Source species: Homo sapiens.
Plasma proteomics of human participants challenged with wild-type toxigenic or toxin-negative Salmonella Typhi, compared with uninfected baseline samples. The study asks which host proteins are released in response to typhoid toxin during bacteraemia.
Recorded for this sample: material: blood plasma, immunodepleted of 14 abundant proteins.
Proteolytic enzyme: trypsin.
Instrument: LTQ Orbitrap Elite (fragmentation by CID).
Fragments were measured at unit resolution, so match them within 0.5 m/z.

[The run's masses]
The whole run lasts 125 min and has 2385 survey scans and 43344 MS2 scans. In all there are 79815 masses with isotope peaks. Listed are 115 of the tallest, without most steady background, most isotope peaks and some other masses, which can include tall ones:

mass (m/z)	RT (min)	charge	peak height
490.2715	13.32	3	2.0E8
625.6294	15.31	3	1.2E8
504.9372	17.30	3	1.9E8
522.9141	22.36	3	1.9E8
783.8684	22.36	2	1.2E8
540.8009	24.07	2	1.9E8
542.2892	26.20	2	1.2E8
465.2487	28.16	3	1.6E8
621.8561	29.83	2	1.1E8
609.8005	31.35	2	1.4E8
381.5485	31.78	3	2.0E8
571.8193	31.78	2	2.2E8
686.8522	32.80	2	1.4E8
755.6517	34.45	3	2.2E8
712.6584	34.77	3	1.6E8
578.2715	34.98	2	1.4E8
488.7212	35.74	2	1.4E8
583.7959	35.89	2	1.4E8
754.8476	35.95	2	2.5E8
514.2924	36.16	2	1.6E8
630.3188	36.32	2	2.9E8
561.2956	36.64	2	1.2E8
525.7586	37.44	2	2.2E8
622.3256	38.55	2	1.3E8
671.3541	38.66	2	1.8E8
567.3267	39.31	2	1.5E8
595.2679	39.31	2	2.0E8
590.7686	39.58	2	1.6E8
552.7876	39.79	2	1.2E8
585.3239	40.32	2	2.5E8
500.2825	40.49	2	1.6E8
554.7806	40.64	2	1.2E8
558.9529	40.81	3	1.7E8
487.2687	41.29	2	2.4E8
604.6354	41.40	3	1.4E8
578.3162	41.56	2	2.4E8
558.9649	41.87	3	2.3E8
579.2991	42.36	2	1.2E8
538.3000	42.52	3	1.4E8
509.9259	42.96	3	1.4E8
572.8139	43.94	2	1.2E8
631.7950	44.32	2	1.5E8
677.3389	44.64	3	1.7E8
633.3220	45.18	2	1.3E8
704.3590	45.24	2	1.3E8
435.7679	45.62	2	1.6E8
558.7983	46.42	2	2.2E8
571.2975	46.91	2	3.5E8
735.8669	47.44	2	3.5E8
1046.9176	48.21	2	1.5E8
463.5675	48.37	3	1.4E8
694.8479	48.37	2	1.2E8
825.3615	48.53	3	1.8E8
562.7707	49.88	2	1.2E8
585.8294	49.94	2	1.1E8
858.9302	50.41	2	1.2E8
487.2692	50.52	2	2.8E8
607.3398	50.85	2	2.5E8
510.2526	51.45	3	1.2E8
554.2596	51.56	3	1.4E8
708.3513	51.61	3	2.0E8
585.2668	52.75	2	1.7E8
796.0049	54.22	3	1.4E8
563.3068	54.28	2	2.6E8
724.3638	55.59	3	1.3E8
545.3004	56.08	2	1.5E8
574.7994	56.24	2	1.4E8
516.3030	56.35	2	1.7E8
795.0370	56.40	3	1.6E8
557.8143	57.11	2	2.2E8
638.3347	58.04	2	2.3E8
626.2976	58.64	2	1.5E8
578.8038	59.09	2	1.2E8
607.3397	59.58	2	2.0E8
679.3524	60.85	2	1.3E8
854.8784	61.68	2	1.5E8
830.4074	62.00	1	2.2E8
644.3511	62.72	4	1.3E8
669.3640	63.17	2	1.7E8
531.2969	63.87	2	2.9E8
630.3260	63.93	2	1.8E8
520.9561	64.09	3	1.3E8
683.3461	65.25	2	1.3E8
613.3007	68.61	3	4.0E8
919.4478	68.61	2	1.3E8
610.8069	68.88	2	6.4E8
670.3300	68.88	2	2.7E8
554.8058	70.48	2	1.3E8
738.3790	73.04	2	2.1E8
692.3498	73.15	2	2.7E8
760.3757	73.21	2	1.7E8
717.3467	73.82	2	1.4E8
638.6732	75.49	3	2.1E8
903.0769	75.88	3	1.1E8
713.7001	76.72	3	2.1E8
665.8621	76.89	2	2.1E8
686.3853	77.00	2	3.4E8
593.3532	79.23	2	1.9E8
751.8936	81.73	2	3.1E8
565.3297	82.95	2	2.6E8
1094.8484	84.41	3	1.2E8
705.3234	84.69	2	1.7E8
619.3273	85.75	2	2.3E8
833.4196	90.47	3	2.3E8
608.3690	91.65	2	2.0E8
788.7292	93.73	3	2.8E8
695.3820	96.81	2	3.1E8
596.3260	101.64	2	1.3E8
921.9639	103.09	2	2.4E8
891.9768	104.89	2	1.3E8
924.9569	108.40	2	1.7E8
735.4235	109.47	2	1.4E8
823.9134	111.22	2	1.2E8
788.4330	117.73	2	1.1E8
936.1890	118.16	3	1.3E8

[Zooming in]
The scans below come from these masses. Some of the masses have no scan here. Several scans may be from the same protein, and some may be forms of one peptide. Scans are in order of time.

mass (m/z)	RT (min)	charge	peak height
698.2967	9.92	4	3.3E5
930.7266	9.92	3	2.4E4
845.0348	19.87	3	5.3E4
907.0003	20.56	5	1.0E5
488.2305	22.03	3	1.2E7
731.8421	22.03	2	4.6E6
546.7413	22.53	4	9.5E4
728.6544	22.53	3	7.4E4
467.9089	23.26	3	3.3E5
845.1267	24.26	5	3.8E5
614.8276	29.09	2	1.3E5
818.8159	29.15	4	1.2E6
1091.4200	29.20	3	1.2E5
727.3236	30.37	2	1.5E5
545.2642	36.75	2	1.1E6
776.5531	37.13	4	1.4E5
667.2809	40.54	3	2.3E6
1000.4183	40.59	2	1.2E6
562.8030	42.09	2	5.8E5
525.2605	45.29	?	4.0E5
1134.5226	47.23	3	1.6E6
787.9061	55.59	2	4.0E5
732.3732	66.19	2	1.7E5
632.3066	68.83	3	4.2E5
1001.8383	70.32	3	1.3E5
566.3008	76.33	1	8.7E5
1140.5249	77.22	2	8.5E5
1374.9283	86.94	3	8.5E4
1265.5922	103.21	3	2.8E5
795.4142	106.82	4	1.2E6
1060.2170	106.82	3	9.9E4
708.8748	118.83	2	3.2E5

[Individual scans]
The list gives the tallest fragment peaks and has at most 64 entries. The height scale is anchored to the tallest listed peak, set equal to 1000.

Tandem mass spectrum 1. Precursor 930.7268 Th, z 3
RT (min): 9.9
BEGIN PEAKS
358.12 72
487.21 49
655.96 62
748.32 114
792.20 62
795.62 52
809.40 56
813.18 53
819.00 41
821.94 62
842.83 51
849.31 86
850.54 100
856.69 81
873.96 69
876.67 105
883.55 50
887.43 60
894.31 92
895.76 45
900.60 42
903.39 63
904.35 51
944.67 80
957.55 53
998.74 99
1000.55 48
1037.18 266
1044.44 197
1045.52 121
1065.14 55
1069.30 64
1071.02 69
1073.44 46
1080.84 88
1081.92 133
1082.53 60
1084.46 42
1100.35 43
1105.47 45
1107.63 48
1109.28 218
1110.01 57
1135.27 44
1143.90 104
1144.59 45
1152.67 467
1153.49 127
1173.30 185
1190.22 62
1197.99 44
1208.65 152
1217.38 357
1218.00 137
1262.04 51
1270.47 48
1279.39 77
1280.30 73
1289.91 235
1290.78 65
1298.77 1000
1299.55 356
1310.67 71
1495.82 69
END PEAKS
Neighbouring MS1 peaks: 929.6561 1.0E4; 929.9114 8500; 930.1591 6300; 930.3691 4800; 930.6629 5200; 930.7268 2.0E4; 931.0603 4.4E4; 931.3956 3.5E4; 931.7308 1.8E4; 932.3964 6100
Fragment annotation: 358.12 = b3 | 487.21 = b4 | 655.96 = y13^2 | 748.32 = y15^2 | 809.40 = b16^2 | 821.94 = y16^2 | 850.54 = y17^2 | 873.96 = b17^2 | 894.31 = y18^2 | 900.60 = y9 | 903.39 = b9 | 944.67 = y19^2 | 957.55 = y10 | 1037.18 = y21^2 | 1044.44 = y11 | 1045.52 = y11+i | 1080.84 = y22^2 | 1081.92 = b22^2 | 1109.28 = y23^2 | 1143.90 = y24-H2O^2 or y24-NH3^2 | 1152.67 = y24^2 | 1173.30 = y12 | 1217.38 = y25^2 | 1289.91 = y26-H2O^2 or y26-NH3^2 | 1298.77 = y26^2 | 1310.67 = y13 | 1495.82 = y15
Peptide candidates:
1. GHYESGSGQTSGFGQHESGSGQSSGYSK (99%)
From: Hornerin (HRNR, Q86YZ3), a common contaminant

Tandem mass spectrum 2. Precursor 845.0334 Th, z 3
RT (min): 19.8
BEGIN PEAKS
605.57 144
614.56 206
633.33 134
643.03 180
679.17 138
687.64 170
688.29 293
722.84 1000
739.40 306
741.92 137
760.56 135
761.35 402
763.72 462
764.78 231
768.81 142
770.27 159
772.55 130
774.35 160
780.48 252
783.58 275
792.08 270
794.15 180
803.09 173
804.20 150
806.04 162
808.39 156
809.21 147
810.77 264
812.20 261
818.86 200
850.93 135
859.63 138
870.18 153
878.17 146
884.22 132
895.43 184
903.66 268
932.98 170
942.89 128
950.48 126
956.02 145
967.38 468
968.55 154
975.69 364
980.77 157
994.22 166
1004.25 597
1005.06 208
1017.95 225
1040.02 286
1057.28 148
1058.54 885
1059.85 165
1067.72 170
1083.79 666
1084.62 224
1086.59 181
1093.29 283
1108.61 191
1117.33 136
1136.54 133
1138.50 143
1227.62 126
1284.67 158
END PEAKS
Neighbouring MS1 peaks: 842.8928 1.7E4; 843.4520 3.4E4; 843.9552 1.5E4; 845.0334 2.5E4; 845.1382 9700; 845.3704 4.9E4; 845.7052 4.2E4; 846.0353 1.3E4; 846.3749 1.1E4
Fragment annotation: 643.03 = y13^2 | 679.17 = y6 or b8-NH3 | 783.58 = b16^2 | 812.20 = b17^2 | 884.22 = b19^2 | 956.02 = b21^2 | 967.38 = y10 | 968.55 = y10+i | 1227.62 = y12 | 1284.67 = y13
Peptide candidates:
1. GRHGSGSGQSSSYGPYGSGSGWSSSR isolated at M+1 (30%)
2. GRHGSGSGQ[Deamidated]SSSYGPYGSGSGWSSSR (5%)
3. something unlisted (65%)
Deamidation and a 13C precursor both add about 1 Da.
From: Hornerin (HRNR, Q86YZ3), a common contaminant, if the peptide is right

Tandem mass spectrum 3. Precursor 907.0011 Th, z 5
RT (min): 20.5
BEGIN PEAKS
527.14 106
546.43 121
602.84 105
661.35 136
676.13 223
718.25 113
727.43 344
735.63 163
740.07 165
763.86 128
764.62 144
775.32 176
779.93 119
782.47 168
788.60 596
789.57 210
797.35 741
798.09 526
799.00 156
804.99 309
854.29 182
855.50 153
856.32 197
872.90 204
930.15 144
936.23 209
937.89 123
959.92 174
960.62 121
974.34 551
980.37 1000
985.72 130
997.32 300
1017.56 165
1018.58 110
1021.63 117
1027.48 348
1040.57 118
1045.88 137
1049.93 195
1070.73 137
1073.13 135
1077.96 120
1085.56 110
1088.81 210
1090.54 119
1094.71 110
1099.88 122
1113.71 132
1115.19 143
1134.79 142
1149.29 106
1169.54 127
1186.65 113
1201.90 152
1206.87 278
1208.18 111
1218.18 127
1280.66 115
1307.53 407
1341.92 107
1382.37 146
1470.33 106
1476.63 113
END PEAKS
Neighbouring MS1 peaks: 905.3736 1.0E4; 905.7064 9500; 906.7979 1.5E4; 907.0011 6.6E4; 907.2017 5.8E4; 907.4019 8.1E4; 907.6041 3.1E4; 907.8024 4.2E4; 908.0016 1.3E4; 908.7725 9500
Fragment annotation: 546.43 = y4 | 661.35 = y5 | 740.07 = b13^2 | 775.32 = y6 | 797.35 = b14^2 | 804.99 = y21^3 | 1088.81 = b20^2 | 1113.71 = y19^2 | 1169.54 = y10 | 1206.87 = y21^2 or b33^3 | 1307.53 = y23^2
Peptide candidates:
1. HSQGLRDQGNQEQDPNISNGEEEEEKEPGEVGTHNDNQER isolated at M+1 (50%)
2. HSQGLRDQGNQEQDPNISN[Deamidated]GEEEEEKEPGEVGTHNDNQER (20%)
3. something unlisted (30%)
From: SPARC-like protein 1 (SPARCL1, Q14515), if the peptide is right

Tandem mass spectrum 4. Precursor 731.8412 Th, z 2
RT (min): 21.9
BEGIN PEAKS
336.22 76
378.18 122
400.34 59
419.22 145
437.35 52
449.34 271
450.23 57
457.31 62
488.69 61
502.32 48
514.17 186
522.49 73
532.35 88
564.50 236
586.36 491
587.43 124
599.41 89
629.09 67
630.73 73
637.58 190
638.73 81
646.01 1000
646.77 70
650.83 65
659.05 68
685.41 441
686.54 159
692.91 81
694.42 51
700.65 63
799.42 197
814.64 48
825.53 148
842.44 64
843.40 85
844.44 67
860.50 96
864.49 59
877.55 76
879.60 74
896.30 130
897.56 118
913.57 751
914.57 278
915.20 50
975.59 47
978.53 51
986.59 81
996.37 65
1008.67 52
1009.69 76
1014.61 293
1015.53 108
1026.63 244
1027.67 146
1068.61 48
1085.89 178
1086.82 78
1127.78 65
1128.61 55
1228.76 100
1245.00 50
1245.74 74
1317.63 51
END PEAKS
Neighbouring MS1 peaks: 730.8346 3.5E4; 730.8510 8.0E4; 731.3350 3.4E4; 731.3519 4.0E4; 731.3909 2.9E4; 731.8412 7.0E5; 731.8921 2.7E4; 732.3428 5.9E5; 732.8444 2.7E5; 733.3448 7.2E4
Fragment annotation: 336.22 = b3 | 378.18 = y3 | 400.34 = y7^2 | 419.22 = b4-H2O | 437.35 = b4 | 449.34 = y4 | 450.23 = y4+i | 457.31 = y8^2 | 514.17 = y9^2 | 522.49 = a5 | 532.35 = b5-H2O | 564.50 = y10^2 | 586.36 = y5 | 587.43 = y5+i | 646.01 = y11^2 | 685.41 = y6 | 686.54 = y6+i | 799.42 = y7 | 860.50 = b8-NH3 | 877.55 = b8 | 913.57 = y8 | 914.57 = y8+i | 986.59 = a9 | 1008.67 = y9-H2O | 1009.69 = y9-NH3 | 1014.61 = b9 | 1015.53 = b9+i | 1026.63 = y9 | 1027.67 = y9+i | 1068.61 = b10-NH3 | 1127.78 = y10 | 1128.61 = y10+i | 1245.74 = b11
Peptide candidates:
1. GDYTLNNVHAC[Carbamidomethyl]AK (99%)
From: Complement component C8 beta chain (C8B, P07358)

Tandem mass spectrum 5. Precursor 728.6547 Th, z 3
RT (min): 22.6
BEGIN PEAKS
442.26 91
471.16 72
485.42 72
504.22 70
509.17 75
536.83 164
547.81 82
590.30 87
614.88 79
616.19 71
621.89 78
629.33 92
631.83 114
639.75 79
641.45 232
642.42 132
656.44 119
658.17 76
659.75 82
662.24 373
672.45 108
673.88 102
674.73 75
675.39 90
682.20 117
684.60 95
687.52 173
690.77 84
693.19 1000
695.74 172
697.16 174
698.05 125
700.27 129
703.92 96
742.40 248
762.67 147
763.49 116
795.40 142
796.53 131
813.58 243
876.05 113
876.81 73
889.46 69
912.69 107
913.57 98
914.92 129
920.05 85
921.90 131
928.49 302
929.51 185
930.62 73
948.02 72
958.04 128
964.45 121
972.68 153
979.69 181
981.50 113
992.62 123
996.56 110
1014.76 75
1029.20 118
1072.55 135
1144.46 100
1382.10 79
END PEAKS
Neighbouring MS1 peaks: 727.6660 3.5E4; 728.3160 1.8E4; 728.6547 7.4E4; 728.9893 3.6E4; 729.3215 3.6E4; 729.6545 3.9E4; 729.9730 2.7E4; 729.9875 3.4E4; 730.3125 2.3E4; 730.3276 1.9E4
Fragment annotation: 536.83 = y10^2 | 547.81 = b10-H2O^2 | 641.45 = y6 | 662.24 = y18^3 | 700.27 = b7-NH3 | 742.40 = y7 | 795.40 = y8-H2O | 813.58 = y8 | 912.69 = y9 | 928.49 = y17^2 | 964.45 = b9-NH3 | 981.50 = b9 | 992.62 = y18^2 | 996.56 = b19-H2O^2 | 1072.55 = y10
Peptide candidates:
1. AEKSDEGTYMC[Carbamidomethyl]VATNSAGHR (90%)
From: Roundabout homolog 4 (ROBO4, Q8WZ75)

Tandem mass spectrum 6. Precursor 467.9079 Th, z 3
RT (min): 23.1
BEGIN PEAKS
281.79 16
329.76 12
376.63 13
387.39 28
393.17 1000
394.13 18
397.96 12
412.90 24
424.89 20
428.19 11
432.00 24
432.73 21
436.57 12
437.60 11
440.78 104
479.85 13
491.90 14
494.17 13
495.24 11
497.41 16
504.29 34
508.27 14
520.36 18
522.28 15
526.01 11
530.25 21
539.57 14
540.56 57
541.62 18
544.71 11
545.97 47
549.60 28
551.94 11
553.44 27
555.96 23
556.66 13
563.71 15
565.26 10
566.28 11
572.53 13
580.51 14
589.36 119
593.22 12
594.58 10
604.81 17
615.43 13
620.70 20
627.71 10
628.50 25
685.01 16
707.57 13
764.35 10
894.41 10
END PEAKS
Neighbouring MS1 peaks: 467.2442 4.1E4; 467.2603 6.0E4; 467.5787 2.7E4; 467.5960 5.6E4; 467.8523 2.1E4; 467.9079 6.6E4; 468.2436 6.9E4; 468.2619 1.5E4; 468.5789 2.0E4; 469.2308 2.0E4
Fragment annotation: no assignments
Peptide candidates: unknown

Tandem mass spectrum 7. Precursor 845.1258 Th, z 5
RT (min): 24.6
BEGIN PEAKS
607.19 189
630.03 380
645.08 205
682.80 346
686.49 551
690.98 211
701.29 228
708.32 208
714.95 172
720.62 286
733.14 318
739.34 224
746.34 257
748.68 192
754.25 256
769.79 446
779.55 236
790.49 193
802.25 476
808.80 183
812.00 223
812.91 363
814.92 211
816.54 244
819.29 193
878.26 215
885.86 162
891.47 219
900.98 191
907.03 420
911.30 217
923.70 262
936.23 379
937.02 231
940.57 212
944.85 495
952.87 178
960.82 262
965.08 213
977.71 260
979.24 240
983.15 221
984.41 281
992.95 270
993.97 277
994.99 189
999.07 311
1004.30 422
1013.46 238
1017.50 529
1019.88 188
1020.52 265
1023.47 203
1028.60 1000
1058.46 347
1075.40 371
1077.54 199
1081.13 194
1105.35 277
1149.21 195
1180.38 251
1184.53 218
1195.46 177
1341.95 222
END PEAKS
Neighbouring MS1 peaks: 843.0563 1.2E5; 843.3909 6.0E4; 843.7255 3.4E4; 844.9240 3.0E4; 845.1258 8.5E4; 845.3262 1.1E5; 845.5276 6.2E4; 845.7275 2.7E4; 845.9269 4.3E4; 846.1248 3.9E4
Fragment annotation: 802.25 = y19^3 | 952.87 = b15^2 | 1013.46 = b8 | 1028.60 = y16^2
Peptide candidates:
1. TLDHDRC[Carbamidomethyl]DQHTDC[Carbamidomethyl]YSC[Carbamidomethyl]TANTNDC[Carbamidomethyl]HWC[Carbamidomethyl]NDHC[Carbamidomethyl]VPR isolated at M+1 (45%)
2. TLDHDRC[Carbamidomethyl]DQHTDC[Carbamidomethyl]YSC[Carbamidomethyl]TANTNDC[Carbamidomethyl]HWC[Carbamidomethyl]N[Deamidated]DHC[Carbamidomethyl]VPR (10%)
3. something unlisted (45%)
Deamidation and a 13C precursor both add about 1 Da.
From: Attractin (ATRN, O75882), if the peptide is right

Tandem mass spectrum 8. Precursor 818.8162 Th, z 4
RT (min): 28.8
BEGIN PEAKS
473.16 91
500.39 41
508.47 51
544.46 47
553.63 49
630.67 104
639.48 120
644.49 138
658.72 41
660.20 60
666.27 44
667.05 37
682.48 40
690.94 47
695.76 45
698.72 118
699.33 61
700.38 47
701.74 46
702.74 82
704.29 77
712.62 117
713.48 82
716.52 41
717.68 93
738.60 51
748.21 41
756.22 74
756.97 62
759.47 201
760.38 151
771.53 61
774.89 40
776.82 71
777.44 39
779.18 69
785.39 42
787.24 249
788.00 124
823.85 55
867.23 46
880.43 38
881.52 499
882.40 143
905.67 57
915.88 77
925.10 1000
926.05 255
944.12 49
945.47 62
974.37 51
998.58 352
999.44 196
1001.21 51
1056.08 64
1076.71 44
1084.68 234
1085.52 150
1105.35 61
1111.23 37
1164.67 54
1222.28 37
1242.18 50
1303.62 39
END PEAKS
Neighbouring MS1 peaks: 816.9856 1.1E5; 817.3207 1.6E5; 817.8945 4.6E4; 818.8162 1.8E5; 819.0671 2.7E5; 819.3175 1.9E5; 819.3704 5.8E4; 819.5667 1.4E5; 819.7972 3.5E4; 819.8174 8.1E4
Fragment annotation: 473.16 = b8^2 | 639.48 = b11^2 | 644.49 = y10^2 | 699.33 = b6-NH3 | 712.62 = b12^2 | 759.47 = y12^2 | 823.85 = y13^2 | 881.52 = y14^2 | 925.10 = y15^2 | 945.47 = b8 | 998.58 = y8 or y16^2 | 1056.08 = y17^2 | 1084.68 = y18^2 | 1105.35 = b9 | 1164.67 = y19^2
Peptide candidates:
1. LRC[Carbamidomethyl]NGDNDC[Carbamidomethyl]GDFSDEDDC[Carbamidomethyl]ESEPRPPC[Carbamidomethyl]R (99%)
From: Complement component C9 (C9, P02748)

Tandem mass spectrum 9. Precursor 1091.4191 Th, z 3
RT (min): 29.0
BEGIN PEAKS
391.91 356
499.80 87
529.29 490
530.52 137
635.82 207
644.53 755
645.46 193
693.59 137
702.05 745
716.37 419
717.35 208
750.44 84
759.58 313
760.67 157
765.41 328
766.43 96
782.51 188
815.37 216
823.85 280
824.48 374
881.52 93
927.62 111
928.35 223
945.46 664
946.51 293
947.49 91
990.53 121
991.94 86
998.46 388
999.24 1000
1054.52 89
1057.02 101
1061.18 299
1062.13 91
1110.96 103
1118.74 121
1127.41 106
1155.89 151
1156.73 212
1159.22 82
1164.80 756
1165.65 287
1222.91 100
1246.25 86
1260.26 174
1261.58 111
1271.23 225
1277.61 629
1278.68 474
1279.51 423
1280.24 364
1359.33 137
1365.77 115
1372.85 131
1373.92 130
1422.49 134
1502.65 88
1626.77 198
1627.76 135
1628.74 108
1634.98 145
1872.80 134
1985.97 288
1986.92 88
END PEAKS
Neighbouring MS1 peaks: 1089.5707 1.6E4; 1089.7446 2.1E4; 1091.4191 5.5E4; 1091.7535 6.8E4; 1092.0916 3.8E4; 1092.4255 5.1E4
The same neutral mass as scan 8, in a different charge state and at about the same time. Recurring here: that scan's b8, y10^2, y12^2, y13^2, y14^2 and y19^2.
Fragment annotation: 391.91 = y6^2 | 499.80 = y8^2 | 529.29 = y4 | 644.53 = y10^2 | 702.05 = y11^2 | 716.37 = b6 | 717.35 = b6+i | 759.58 = y12^2 | 765.41 = y6-NH3 | 766.43 = y6-NH3+i | 782.51 = y6 | 823.85 = y13^2 | 881.52 = y14^2 | 928.35 = b8-NH3 | 945.46 = b8 | 946.51 = b8+i | 998.46 = y8 or y16^2 | 1127.41 = y9 | 1164.80 = y19^2 | 1246.25 = b21^2 | 1277.61 = b11 | 1278.68 = b11+i | 1372.85 = b23^2 | 1422.49 = y24^2 | 1626.77 = b14 | 1627.76 = b14+i | 1985.97 = b17 | 1986.92 = b17+i
Peptide candidates:
1. LRC[Carbamidomethyl]NGDNDC[Carbamidomethyl]GDFSDEDDC[Carbamidomethyl]ESEPRPPC[Carbamidomethyl]R (99%)
From: Complement component C9 (C9, P02748)

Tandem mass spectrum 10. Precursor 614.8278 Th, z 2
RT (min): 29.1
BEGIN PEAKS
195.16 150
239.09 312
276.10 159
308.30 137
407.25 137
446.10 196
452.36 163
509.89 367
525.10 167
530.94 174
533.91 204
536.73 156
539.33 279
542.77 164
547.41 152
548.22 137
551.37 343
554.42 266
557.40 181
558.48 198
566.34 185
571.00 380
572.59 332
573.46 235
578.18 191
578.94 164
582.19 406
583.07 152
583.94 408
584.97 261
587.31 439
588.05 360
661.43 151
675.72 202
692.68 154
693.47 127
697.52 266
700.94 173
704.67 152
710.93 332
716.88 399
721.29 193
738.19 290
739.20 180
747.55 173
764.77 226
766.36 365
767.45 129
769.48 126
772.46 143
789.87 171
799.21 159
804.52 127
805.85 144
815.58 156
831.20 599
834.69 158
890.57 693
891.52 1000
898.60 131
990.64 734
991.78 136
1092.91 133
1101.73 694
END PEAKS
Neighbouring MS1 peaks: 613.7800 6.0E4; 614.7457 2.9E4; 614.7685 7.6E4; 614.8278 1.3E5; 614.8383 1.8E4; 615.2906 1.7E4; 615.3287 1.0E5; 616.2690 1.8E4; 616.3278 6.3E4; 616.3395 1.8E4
Fragment annotation: 239.09 = b2 | 407.25 = b4-H2O | 539.33 = b6 | 721.29 = b8-H2O | 747.55 = y7 | 804.52 = y8 | 891.52 = y9 | 990.64 = y10 | 991.78 = y10+i
Peptide candidates:
1. HTVSGGSLLMAR (99%)
From: Roundabout homolog 4 (ROBO4, Q8WZ75)

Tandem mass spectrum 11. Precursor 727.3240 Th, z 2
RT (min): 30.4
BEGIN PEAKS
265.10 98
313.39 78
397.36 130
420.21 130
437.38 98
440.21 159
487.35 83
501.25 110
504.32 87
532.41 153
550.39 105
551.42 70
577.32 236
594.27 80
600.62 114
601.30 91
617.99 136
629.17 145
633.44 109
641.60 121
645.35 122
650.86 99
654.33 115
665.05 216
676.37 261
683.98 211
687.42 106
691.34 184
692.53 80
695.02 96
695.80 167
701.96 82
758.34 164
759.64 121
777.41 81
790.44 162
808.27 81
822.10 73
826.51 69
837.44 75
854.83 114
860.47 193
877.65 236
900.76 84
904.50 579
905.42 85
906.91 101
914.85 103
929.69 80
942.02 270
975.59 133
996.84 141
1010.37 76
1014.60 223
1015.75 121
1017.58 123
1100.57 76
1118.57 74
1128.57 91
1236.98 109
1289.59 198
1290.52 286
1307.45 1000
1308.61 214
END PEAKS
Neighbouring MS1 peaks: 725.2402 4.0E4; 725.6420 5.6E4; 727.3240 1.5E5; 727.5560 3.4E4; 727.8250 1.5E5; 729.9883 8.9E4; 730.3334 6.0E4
Compared with scan 4, the neutral mass is about 9.03 Da lighter. The peaks in common include scan 4's b4 and b9. Shifted by that mass: that scan's y4 to 440.21, y5 to 577.32, y6 to 676.37, y7 to 790.44, y8 to 904.50.
Fragment annotation: 437.38 = b4 | 440.21 = y4 | 532.41 = b5-H2O | 550.39 = b5 | 577.32 = y5 | 641.60 = y11^2 | 676.37 = y6 | 790.44 = y7 | 860.47 = b8-NH3 | 904.50 = y8 | 905.42 = y8+i | 1014.60 = b9 | 1015.75 = b9+i | 1017.58 = y9 | 1100.57 = y10-H2O | 1118.57 = y10 | 1289.59 = b12-H2O | 1290.52 = b12-NH3 | 1307.45 = b12 | 1308.61 = b12+i
Peptide candidates:
1. GDYTLNNVHAC[Trioxidation]AK (85%)
2. something unlisted (15%)
From: Complement component C8 beta chain (C8B, P07358)

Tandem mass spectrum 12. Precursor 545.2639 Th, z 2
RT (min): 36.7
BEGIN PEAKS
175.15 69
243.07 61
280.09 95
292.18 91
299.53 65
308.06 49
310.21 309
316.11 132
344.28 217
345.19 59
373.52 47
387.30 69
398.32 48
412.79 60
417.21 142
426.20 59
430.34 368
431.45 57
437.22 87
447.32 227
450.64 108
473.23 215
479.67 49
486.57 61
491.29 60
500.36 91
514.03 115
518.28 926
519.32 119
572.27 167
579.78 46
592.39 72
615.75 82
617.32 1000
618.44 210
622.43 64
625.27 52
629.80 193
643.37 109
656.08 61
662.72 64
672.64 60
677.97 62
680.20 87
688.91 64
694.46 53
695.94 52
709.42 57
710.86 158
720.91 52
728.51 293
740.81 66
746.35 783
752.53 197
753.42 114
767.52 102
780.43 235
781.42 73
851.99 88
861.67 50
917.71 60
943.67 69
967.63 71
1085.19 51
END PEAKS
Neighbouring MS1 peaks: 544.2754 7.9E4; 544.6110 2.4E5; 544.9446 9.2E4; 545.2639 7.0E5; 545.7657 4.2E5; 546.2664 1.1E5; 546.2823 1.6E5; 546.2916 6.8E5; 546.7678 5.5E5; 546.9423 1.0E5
Fragment annotation: 292.18 = y2-H2O | 310.21 = y2 | 316.11 = a3 | 344.28 = b3 | 430.34 = y7^2 | 447.32 = y3 | 473.23 = b4 | 518.28 = y4 | 519.32 = y4+i | 572.27 = b5 | 617.32 = y5 | 618.44 = y5+i | 625.27 = b6-H2O | 643.37 = b6 | 746.35 = y6 | 780.43 = b7 | 781.42 = b7+i
Peptide candidates:
1. [Formyl]-SDLEVAHYK (90%)
From: Complement component C8 beta chain (C8B, P07358)

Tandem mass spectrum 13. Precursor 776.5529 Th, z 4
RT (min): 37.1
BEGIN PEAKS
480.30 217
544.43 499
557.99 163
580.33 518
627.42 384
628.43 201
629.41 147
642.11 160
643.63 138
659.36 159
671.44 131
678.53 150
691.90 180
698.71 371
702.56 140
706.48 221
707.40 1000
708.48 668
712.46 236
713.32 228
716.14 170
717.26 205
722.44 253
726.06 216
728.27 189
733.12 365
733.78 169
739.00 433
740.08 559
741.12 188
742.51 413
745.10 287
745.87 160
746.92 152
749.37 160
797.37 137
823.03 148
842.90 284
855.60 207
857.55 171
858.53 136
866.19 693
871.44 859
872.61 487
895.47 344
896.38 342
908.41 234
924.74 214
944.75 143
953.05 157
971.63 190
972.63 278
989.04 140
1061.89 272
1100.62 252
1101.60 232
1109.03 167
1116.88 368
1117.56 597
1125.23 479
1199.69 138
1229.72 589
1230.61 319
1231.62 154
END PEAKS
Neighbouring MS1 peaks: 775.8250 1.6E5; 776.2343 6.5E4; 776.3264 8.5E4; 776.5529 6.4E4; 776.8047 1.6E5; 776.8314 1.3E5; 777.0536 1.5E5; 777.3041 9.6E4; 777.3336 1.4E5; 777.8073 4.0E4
Fragment annotation: 544.43 = b4 | 580.33 = y5 | 708.48 = y6 | 722.44 = b12^2 | 742.51 = b6 | 855.60 = y7 | 871.44 = b7 | 872.61 = b7+i | 1100.62 = a9 | 1116.88 = y19^2 | 1125.23 = b19^2
Peptide candidates:
1. RQC[Carbamidomethyl]VPTEPC[Carbamidomethyl]EDAEDDC[Carbamidomethyl]GNDFQC[Carbamidomethyl]STGR (90%)
From: Complement component C9 (C9, P02748)

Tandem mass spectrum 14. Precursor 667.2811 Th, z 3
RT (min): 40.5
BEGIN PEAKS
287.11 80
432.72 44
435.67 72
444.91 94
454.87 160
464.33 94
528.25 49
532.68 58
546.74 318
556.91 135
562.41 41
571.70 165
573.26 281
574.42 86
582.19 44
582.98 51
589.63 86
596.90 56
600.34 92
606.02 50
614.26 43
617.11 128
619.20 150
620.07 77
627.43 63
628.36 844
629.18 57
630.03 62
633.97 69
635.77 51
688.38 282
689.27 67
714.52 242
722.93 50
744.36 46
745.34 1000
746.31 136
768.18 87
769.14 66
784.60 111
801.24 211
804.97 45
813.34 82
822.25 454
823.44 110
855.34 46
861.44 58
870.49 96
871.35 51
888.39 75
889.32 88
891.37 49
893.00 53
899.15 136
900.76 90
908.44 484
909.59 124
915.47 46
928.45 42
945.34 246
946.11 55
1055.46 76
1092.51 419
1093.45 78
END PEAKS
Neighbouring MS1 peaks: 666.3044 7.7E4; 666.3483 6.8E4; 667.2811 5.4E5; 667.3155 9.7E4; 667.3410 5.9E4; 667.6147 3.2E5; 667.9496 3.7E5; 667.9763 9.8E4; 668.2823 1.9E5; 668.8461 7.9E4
Fragment annotation: 287.11 = y6^2 | 444.91 = b7^2 | 454.87 = y9^2 | 546.74 = b9^2 | 556.91 = y11^2 | 573.26 = y6 | 574.42 = y6+i | 600.34 = y12^2 | 619.20 = b10-H2O^2 | 628.36 = b10^2 | 688.38 = y7 | 689.27 = y7+i | 714.52 = b12^2 | 745.34 = y8 | 746.31 = y8+i | 801.24 = b6 | 813.34 = b14^2 | 870.49 = b15^2 | 888.39 = b7 | 891.37 = y9-NH3 | 899.15 = b16^2 | 908.44 = y9 | 909.59 = y9+i | 945.34 = b8 | 1055.46 = y10 | 1092.51 = b9 | 1093.45 = b9+i
Peptide candidates:
1. HC[Carbamidomethyl]ETC[Carbamidomethyl]ISGFYGDPTNGGK (99%)
From: Attractin (ATRN, O75882)

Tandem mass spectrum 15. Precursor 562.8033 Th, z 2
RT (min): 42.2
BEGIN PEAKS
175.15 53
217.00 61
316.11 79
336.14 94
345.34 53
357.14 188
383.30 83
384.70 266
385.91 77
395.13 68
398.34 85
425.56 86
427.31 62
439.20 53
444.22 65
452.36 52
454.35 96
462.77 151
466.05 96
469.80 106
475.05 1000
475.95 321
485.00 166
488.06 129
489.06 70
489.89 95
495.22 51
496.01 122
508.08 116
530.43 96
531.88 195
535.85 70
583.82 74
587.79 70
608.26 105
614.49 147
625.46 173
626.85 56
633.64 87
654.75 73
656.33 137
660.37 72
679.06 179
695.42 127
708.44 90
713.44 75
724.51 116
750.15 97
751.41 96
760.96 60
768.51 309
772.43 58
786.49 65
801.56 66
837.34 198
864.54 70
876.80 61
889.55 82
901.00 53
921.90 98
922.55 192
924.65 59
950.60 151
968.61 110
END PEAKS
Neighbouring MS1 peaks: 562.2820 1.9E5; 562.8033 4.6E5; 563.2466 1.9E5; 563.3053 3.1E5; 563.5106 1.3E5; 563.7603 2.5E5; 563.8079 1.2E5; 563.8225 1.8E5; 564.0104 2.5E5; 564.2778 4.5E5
Fragment annotation: 175.15 = y1 | 357.14 = b3 | 383.30 = y3-H2O | 454.35 = b4 | 608.26 = b7-NH3 | 614.49 = y6 | 625.46 = b7 | 724.51 = b8 | 768.51 = y8 | 837.34 = b9 | 924.65 = y9 | 950.60 = b10
Peptide candidates:
1. C[Pyro-carbamidomethyl]GRPGGGVLLR (75%)
2. something unlisted (25%)
From: A disintegrin and metalloproteinase with thrombospondin motifs 13 (ADAMTS13, Q76LX8), if the peptide is right

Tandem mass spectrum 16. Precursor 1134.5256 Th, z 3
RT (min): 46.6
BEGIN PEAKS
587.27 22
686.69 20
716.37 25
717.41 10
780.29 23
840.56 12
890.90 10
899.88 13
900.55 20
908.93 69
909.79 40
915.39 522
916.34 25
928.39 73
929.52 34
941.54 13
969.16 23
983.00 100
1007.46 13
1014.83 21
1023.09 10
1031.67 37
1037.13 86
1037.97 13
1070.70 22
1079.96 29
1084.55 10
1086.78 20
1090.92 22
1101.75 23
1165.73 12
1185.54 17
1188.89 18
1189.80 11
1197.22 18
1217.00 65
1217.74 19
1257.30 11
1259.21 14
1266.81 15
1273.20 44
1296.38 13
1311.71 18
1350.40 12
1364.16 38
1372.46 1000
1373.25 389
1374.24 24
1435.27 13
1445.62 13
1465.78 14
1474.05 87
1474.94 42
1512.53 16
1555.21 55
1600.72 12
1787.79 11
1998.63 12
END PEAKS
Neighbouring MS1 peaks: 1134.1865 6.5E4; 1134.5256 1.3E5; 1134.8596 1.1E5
Fragment annotation: 587.27 = y5 | 900.55 = b25^3 | 928.39 = y8 | 929.52 = y8+i
Peptide candidates:
1. VSDNESSSNYTYKIHVAGETDSSNLNVSEPR isolated at M+2 (35%)
2. something unlisted (65%)

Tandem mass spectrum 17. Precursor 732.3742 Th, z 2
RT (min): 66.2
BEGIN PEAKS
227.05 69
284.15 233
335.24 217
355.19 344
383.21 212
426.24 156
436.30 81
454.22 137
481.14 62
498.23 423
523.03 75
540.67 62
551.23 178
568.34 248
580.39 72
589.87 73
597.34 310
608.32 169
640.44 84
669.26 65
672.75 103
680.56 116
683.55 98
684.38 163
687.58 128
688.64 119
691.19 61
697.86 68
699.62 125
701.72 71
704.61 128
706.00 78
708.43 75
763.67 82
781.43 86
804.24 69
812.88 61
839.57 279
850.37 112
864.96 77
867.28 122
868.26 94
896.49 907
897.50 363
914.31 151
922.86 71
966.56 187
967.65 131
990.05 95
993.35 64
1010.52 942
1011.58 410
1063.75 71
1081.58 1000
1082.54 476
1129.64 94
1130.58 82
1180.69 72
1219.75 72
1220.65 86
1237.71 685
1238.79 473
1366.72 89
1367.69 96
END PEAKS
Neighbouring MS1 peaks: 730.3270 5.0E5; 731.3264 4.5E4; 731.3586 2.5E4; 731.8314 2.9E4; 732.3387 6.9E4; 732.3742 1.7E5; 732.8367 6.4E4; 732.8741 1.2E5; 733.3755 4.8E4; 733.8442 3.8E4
Fragment annotation: 227.05 = b2 | 284.15 = b3 | 335.24 = y3 | 355.19 = a4 | 383.21 = b4 | 426.24 = a5 | 436.30 = b5-H2O | 454.22 = b5 | 498.23 = y4 | 551.23 = b6-NH3 | 568.34 = b6 | 580.39 = y5-NH3 | 597.34 = y5 | 608.32 = b7-NH3 | 708.43 = y6-H2O | 839.57 = y7 | 850.37 = b9-NH3 | 896.49 = y8 | 897.50 = y8+i | 966.56 = b10 | 967.65 = b10+i | 1010.52 = y9 | 1011.58 = y9+i | 1081.58 = y10 | 1082.54 = y10+i | 1129.64 = b11 | 1130.58 = b11+i | 1180.69 = y11 | 1219.75 = y12-H2O | 1220.65 = y12-NH3 | 1237.71 = y12 | 1238.79 = y12+i | 1366.72 = y13
Peptide candidates:
1. PEGVANGIEVYSTK (99%)
From: Inter-alpha-trypsin inhibitor heavy chain H3 (ITIH3, Q06033)

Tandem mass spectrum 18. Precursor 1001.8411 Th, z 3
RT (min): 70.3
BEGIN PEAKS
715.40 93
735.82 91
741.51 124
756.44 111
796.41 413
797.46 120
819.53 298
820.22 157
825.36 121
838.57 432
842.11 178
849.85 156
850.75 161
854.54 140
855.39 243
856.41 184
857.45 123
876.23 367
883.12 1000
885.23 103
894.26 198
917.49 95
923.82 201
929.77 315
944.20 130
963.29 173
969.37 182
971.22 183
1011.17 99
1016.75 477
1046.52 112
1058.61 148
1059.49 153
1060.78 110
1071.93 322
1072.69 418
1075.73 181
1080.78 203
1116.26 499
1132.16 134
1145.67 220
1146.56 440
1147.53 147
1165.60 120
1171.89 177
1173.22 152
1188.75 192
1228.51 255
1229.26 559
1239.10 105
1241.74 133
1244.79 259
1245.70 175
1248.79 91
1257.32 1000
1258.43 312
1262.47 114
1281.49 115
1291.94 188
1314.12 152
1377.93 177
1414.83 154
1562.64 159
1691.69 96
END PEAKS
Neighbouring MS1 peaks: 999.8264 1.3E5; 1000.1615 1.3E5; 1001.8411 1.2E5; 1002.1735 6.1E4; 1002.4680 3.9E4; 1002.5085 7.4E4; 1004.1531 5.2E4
Fragment annotation: 741.51 = y12^2 | 796.41 = y7 | 797.46 = y7+i | 825.36 = b8-H2O or y14-H2O^2 | 838.57 = y23^3 | 876.23 = y24^3 | 883.12 = y15^2 | 929.77 = y25^3 | 1016.75 = y18^2 | 1046.52 = y9 | 1080.78 = y19^2 | 1116.26 = y20^2 | 1228.51 = y22^2 | 1257.32 = y23^2 | 1414.83 = b26^2
Peptide candidates:
1. DTC[Carbamidomethyl]LGPQAQAPVPADFC[Carbamidomethyl]QHLPKPVTVR isolated at M+1 (90%)
From: A disintegrin and metalloproteinase with thrombospondin motifs 13 (ADAMTS13, Q76LX8)

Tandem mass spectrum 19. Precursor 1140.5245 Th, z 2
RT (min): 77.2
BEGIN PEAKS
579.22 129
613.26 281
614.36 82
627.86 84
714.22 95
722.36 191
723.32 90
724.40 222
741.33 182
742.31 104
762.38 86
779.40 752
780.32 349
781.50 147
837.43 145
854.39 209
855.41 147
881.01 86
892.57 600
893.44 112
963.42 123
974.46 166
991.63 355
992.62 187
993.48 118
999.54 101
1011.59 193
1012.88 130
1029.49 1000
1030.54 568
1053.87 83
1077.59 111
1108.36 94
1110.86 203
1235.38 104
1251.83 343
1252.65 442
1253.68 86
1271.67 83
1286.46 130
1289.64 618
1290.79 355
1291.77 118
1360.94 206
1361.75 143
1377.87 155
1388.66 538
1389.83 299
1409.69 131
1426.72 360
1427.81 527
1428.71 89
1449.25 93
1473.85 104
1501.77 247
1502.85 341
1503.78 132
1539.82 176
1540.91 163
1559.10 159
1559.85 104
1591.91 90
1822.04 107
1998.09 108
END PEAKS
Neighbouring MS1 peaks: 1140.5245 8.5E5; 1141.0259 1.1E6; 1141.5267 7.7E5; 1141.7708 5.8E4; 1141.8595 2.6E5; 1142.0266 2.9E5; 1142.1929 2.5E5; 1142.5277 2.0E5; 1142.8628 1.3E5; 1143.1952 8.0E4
Fragment annotation: 613.26 = b5 | 614.36 = b5+i | 722.36 = y6 | 724.40 = b6-NH3 | 741.33 = b6 | 742.31 = b6+i | 779.40 = y7 | 780.32 = y7+i | 837.43 = b7-NH3 | 854.39 = b7 | 855.41 = b7+i | 892.57 = y8 | 893.44 = y8+i | 963.42 = a8 | 974.46 = b8-NH3 | 991.63 = b8 | 992.62 = b8+i | 1029.49 = y9 | 1030.54 = y9+i | 1271.67 = y11-H2O | 1289.64 = y11 | 1290.79 = y11+i | 1388.66 = b11 | 1389.83 = b11+i | 1409.69 = y12-NH3 | 1426.72 = y12 | 1501.77 = b12 | 1539.82 = y13 | 1540.91 = y13+i
Peptide candidates:
1. C[Carbamidomethyl]LNN[Ammonia-loss]QQLHFLHIGSC[Carbamidomethyl]QDGR (25%)
2. C[Carbamidomethyl]LN[Ammonia-loss]NQQLHFLHIGSC[Carbamidomethyl]QDGR (25%)
3. C[Carbamidomethyl]LNNQ[Ammonia-loss]QLHFLHIGSC[Carbamidomethyl]QDGR (10%)
4. C[Carbamidomethyl]LNNQQ[Ammonia-loss]LHFLHIGSC[Carbamidomethyl]QDGR (5%)
5. something unlisted (35%)
Too few site-determining ions to place the modification firmly.
From: Complement component C6 (C6, P13671), if the peptide is right

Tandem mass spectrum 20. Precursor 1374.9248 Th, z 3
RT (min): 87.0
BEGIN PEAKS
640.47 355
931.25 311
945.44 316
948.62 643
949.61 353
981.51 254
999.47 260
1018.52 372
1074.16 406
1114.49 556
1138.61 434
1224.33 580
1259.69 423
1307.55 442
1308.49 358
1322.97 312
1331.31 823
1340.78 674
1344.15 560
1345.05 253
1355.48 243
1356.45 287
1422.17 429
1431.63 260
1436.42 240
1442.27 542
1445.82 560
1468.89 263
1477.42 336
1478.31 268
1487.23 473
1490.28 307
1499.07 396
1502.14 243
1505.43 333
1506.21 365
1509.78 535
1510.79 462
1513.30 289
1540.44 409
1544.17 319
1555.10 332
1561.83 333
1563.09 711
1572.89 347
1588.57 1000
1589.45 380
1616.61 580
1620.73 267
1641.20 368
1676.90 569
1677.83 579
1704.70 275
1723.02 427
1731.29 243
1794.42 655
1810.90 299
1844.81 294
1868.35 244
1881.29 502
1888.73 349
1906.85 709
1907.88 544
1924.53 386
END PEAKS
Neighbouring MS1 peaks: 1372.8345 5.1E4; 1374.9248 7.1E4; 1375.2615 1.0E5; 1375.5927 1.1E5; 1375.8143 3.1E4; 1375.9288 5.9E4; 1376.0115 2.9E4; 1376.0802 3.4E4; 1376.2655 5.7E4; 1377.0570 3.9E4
Fragment annotation: 640.47 = b5 | 948.62 = y9 | 949.61 = y9+i | 999.47 = b8 | 1114.49 = b9 | 1138.61 = y21^2 | 1224.33 = y23^2 | 1259.69 = y24^2 | 1307.55 = b23^2 | 1445.82 = b12 | 1502.14 = b26^2 | 1505.43 = y28^2 | 1509.78 = y14 | 1510.79 = y14+i | 1563.09 = y29^2 | 1588.57 = b28^2 | 1676.90 = b14 or y31^2 | 1810.90 = y33^2 | 1868.35 = y34^2 | 1906.85 = y18 | 1907.88 = y18+i | 1924.53 = b35^2
Peptide candidates:
1. [Gln->pyro-Glu]-QLYDHMIDDSMIC[Carbamidomethyl]AGNLQKPGQDTC[Carbamidomethyl]QGDSGGPLTC[Carbamidomethyl]EK (90%)
From: Factor VII-activating protease (HABP2, Q14520)

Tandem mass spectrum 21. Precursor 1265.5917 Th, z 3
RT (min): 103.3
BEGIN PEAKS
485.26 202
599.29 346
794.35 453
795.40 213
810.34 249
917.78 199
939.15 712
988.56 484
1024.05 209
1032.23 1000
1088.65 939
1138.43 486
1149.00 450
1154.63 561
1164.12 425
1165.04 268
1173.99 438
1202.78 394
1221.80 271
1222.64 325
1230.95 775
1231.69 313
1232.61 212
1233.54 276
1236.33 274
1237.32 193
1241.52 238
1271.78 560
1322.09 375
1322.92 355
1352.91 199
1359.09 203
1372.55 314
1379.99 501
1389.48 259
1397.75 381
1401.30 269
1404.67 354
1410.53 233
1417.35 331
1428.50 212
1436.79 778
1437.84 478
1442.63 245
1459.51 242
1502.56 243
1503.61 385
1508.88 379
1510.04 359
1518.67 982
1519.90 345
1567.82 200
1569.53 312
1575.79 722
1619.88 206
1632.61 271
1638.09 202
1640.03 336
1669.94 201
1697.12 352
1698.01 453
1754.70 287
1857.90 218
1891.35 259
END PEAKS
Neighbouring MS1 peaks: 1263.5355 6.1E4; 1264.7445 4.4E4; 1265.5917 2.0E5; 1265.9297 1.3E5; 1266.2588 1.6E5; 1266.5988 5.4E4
Fragment annotation: 485.26 = y3 | 794.35 = y6 | 795.40 = y6+i | 810.34 = y14^2 or b15^2 | 939.15 = y17^2 | 988.56 = y18^2 | 1032.23 = y19^2 | 1088.65 = y20^2 | 1138.43 = y21^2 | 1154.63 = y10 | 1173.99 = y22^2 | 1202.78 = y33^3 | 1221.80 = y23-H2O^2 | 1230.95 = y23^2 | 1379.99 = y26^2 | 1436.79 = y27^2 | 1502.56 = b14-NH3 | 1518.67 = y28^2 | 1569.53 = b30^2 | 1619.88 = y14 | 1640.03 = y30^2 | 1697.12 = y31^2
Peptide candidates:
1. GMVLDENYNNLANAVISVSGINHDVTSGDHGDYFR isolated at M+1 (50%)
2. GMVLDENYNNLAN[Deamidated]AVISVSGINHDVTSGDHGDYFR (15%)
3. GMVLDENYNN[Deamidated]LANAVISVSGINHDVTSGDHGDYFR (5%)
4. something unlisted (30%)
From: Carboxypeptidase N catalytic chain (CPN1, P15169), if the peptide is right

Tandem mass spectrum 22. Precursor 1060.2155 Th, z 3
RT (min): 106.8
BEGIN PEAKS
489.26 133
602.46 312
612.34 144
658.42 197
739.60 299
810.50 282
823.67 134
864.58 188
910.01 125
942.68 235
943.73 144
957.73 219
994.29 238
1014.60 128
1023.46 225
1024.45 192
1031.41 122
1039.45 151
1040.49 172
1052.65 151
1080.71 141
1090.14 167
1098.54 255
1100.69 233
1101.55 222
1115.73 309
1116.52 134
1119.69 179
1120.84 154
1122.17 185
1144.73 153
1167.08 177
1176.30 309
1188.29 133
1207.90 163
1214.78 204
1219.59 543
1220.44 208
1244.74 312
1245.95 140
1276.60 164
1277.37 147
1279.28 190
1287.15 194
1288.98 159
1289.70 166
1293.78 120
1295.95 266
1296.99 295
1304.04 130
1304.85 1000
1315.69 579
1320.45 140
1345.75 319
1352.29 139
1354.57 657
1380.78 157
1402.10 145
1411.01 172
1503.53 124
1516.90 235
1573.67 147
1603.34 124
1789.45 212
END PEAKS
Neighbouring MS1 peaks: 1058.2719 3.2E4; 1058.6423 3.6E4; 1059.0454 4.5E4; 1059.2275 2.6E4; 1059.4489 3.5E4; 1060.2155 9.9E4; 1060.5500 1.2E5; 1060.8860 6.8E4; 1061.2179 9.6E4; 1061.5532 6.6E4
Fragment annotation: 489.26 = y4 | 602.46 = y5 | 658.42 = y12^2 | 739.60 = y6 | 810.50 = y7 | 957.73 = y8 | 1115.73 = y10 | 1119.69 = y20^2 | 1176.30 = y21^2 | 1219.59 = y22^2 | 1244.74 = y11 | 1276.60 = y23^2 or b12-NH3 | 1293.78 = b12 | 1295.95 = y24-H2O^2 | 1304.85 = y24^2 | 1315.69 = y12 | 1345.75 = b25^2 | 1354.57 = y25^2 | 1411.01 = y26^2 | 1516.90 = b14-H2O
Peptide candidates:
1. TPC[Carbamidomethyl]LVGLSLTHNQLETVAEGTFAHLSNLR (99%)
From: Carboxypeptidase N subunit 2 (CPN2, P22792)

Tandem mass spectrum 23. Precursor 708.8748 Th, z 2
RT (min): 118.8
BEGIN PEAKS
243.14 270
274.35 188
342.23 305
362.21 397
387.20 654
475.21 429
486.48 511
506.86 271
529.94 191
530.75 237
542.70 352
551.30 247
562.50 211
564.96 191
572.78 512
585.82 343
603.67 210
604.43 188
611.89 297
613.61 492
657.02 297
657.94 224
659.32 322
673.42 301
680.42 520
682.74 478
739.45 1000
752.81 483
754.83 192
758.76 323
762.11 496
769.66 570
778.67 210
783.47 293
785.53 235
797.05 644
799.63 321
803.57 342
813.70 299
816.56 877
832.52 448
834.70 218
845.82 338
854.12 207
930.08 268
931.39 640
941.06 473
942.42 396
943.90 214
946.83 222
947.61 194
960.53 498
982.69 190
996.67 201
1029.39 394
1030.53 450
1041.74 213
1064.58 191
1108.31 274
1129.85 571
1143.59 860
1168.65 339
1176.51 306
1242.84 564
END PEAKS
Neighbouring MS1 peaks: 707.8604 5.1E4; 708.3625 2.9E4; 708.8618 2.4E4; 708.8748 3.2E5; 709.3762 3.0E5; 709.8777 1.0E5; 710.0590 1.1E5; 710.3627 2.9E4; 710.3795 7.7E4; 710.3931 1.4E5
Fragment annotation: 274.35 = y2 | 387.20 = y3 | 475.21 = b4 | 486.48 = y4 | 813.70 = y7 | 832.52 = b7 | 931.39 = b8 | 942.42 = y8 | 1030.53 = b9 | 1041.74 = y9 | 1143.59 = b10 | 1242.84 = b11
Peptide candidates:
1. [Formyl]-DTMVEDLVVLVR (90%)
From: Complement component C8 beta chain (C8B, P07358)

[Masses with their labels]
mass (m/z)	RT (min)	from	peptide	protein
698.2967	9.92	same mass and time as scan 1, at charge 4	GHYESGSGQTSGFGQHESGSGQSSGYSK	HRNR, a contaminant
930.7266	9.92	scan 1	GHYESGSGQTSGFGQHESGSGQSSGYSK	HRNR, a contaminant
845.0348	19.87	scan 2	GRHGSGSGQSSSYGPYGSGSGWSSSR isolated at M+1 (only a guess)	HRNR, a contaminant, if the peptide is right
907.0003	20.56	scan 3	HSQGLRDQGNQEQDPNISNGEEEEEKEPGEVGTHNDNQER isolated at M+1 (only a guess)	SPARCL1, if the peptide is right
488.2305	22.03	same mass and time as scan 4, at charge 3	GDYTLNNVHAC[Carbamidomethyl]AK	C8B
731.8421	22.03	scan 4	GDYTLNNVHAC[Carbamidomethyl]AK	C8B
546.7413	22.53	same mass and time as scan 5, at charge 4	AEKSDEGTYMC[Carbamidomethyl]VATNSAGHR	ROBO4
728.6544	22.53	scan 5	AEKSDEGTYMC[Carbamidomethyl]VATNSAGHR	ROBO4
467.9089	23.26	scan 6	not assigned	-
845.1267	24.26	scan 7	TLDHDRC[Carbamidomethyl]DQHTDC[Carbamidomethyl]YSC[Carbamidomethyl]TANTNDC[Carbamidomethyl]HWC[Carbamidomethyl]NDHC[Carbamidomethyl]VPR isolated at M+1 (only a guess)	ATRN, if the peptide is right
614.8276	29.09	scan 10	HTVSGGSLLMAR	ROBO4
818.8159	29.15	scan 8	LRC[Carbamidomethyl]NGDNDC[Carbamidomethyl]GDFSDEDDC[Carbamidomethyl]ESEPRPPC[Carbamidomethyl]R	C9
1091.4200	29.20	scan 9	LRC[Carbamidomethyl]NGDNDC[Carbamidomethyl]GDFSDEDDC[Carbamidomethyl]ESEPRPPC[Carbamidomethyl]R	C9
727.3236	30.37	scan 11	GDYTLNNVHAC[Trioxidation]AK	C8B
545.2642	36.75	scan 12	[Formyl]-SDLEVAHYK	C8B
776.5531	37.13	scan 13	RQC[Carbamidomethyl]VPTEPC[Carbamidomethyl]EDAEDDC[Carbamidomethyl]GNDFQC[Carbamidomethyl]STGR	C9
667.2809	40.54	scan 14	HC[Carbamidomethyl]ETC[Carbamidomethyl]ISGFYGDPTNGGK	ATRN
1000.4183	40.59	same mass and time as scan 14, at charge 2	HC[Carbamidomethyl]ETC[Carbamidomethyl]ISGFYGDPTNGGK	ATRN
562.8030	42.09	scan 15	C[Pyro-carbamidomethyl]GRPGGGVLLR (uncertain)	ADAMTS13, if the peptide is right
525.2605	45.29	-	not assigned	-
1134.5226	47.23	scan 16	VSDNESSSNYTYKIHVAGETDSSNLNVSEPR isolated at M+2 (only a guess)	-
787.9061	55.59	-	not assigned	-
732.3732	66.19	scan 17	PEGVANGIEVYSTK	ITIH3
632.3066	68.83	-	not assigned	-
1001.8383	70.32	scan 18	DTC[Carbamidomethyl]LGPQAQAPVPADFC[Carbamidomethyl]QHLPKPVTVR isolated at M+1	ADAMTS13
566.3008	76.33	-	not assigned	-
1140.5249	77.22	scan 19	C[Carbamidomethyl]LNN[Ammonia-loss]QQLHFLHIGSC[Carbamidomethyl]QDGR (only a guess)	C6, if the peptide is right
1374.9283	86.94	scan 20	[Gln->pyro-Glu]-QLYDHMIDDSMIC[Carbamidomethyl]AGNLQKPGQDTC[Carbamidomethyl]QGDSGGPLTC[Carbamidomethyl]EK	HABP2
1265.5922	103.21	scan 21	GMVLDENYNNLANAVISVSGINHDVTSGDHGDYFR isolated at M+1 (uncertain)	CPN1, if the peptide is right
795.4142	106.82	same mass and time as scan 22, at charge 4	TPC[Carbamidomethyl]LVGLSLTHNQLETVAEGTFAHLSNLR	CPN2
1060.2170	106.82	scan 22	TPC[Carbamidomethyl]LVGLSLTHNQLETVAEGTFAHLSNLR	CPN2
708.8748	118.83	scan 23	[Formyl]-DTMVEDLVVLVR	C8B

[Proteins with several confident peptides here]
- Scans 4, 11, 12 and 23: 3 peptides of Complement component C8 beta chain (C8B, P07358). These scans cover residues 297-305, 368-380 and 417-428 of its 591 residues.
- Scans 5 and 10: 2 peptides of Roundabout homolog 4 (ROBO4, Q8WZ75). These scans cover residues 185-216 of its 1007 residues.
- Scans 8, 9 and 13: 2 peptides of Complement component C9 (C9, P02748). These scans cover residues 86-111 and 117-143 of its 559 residues.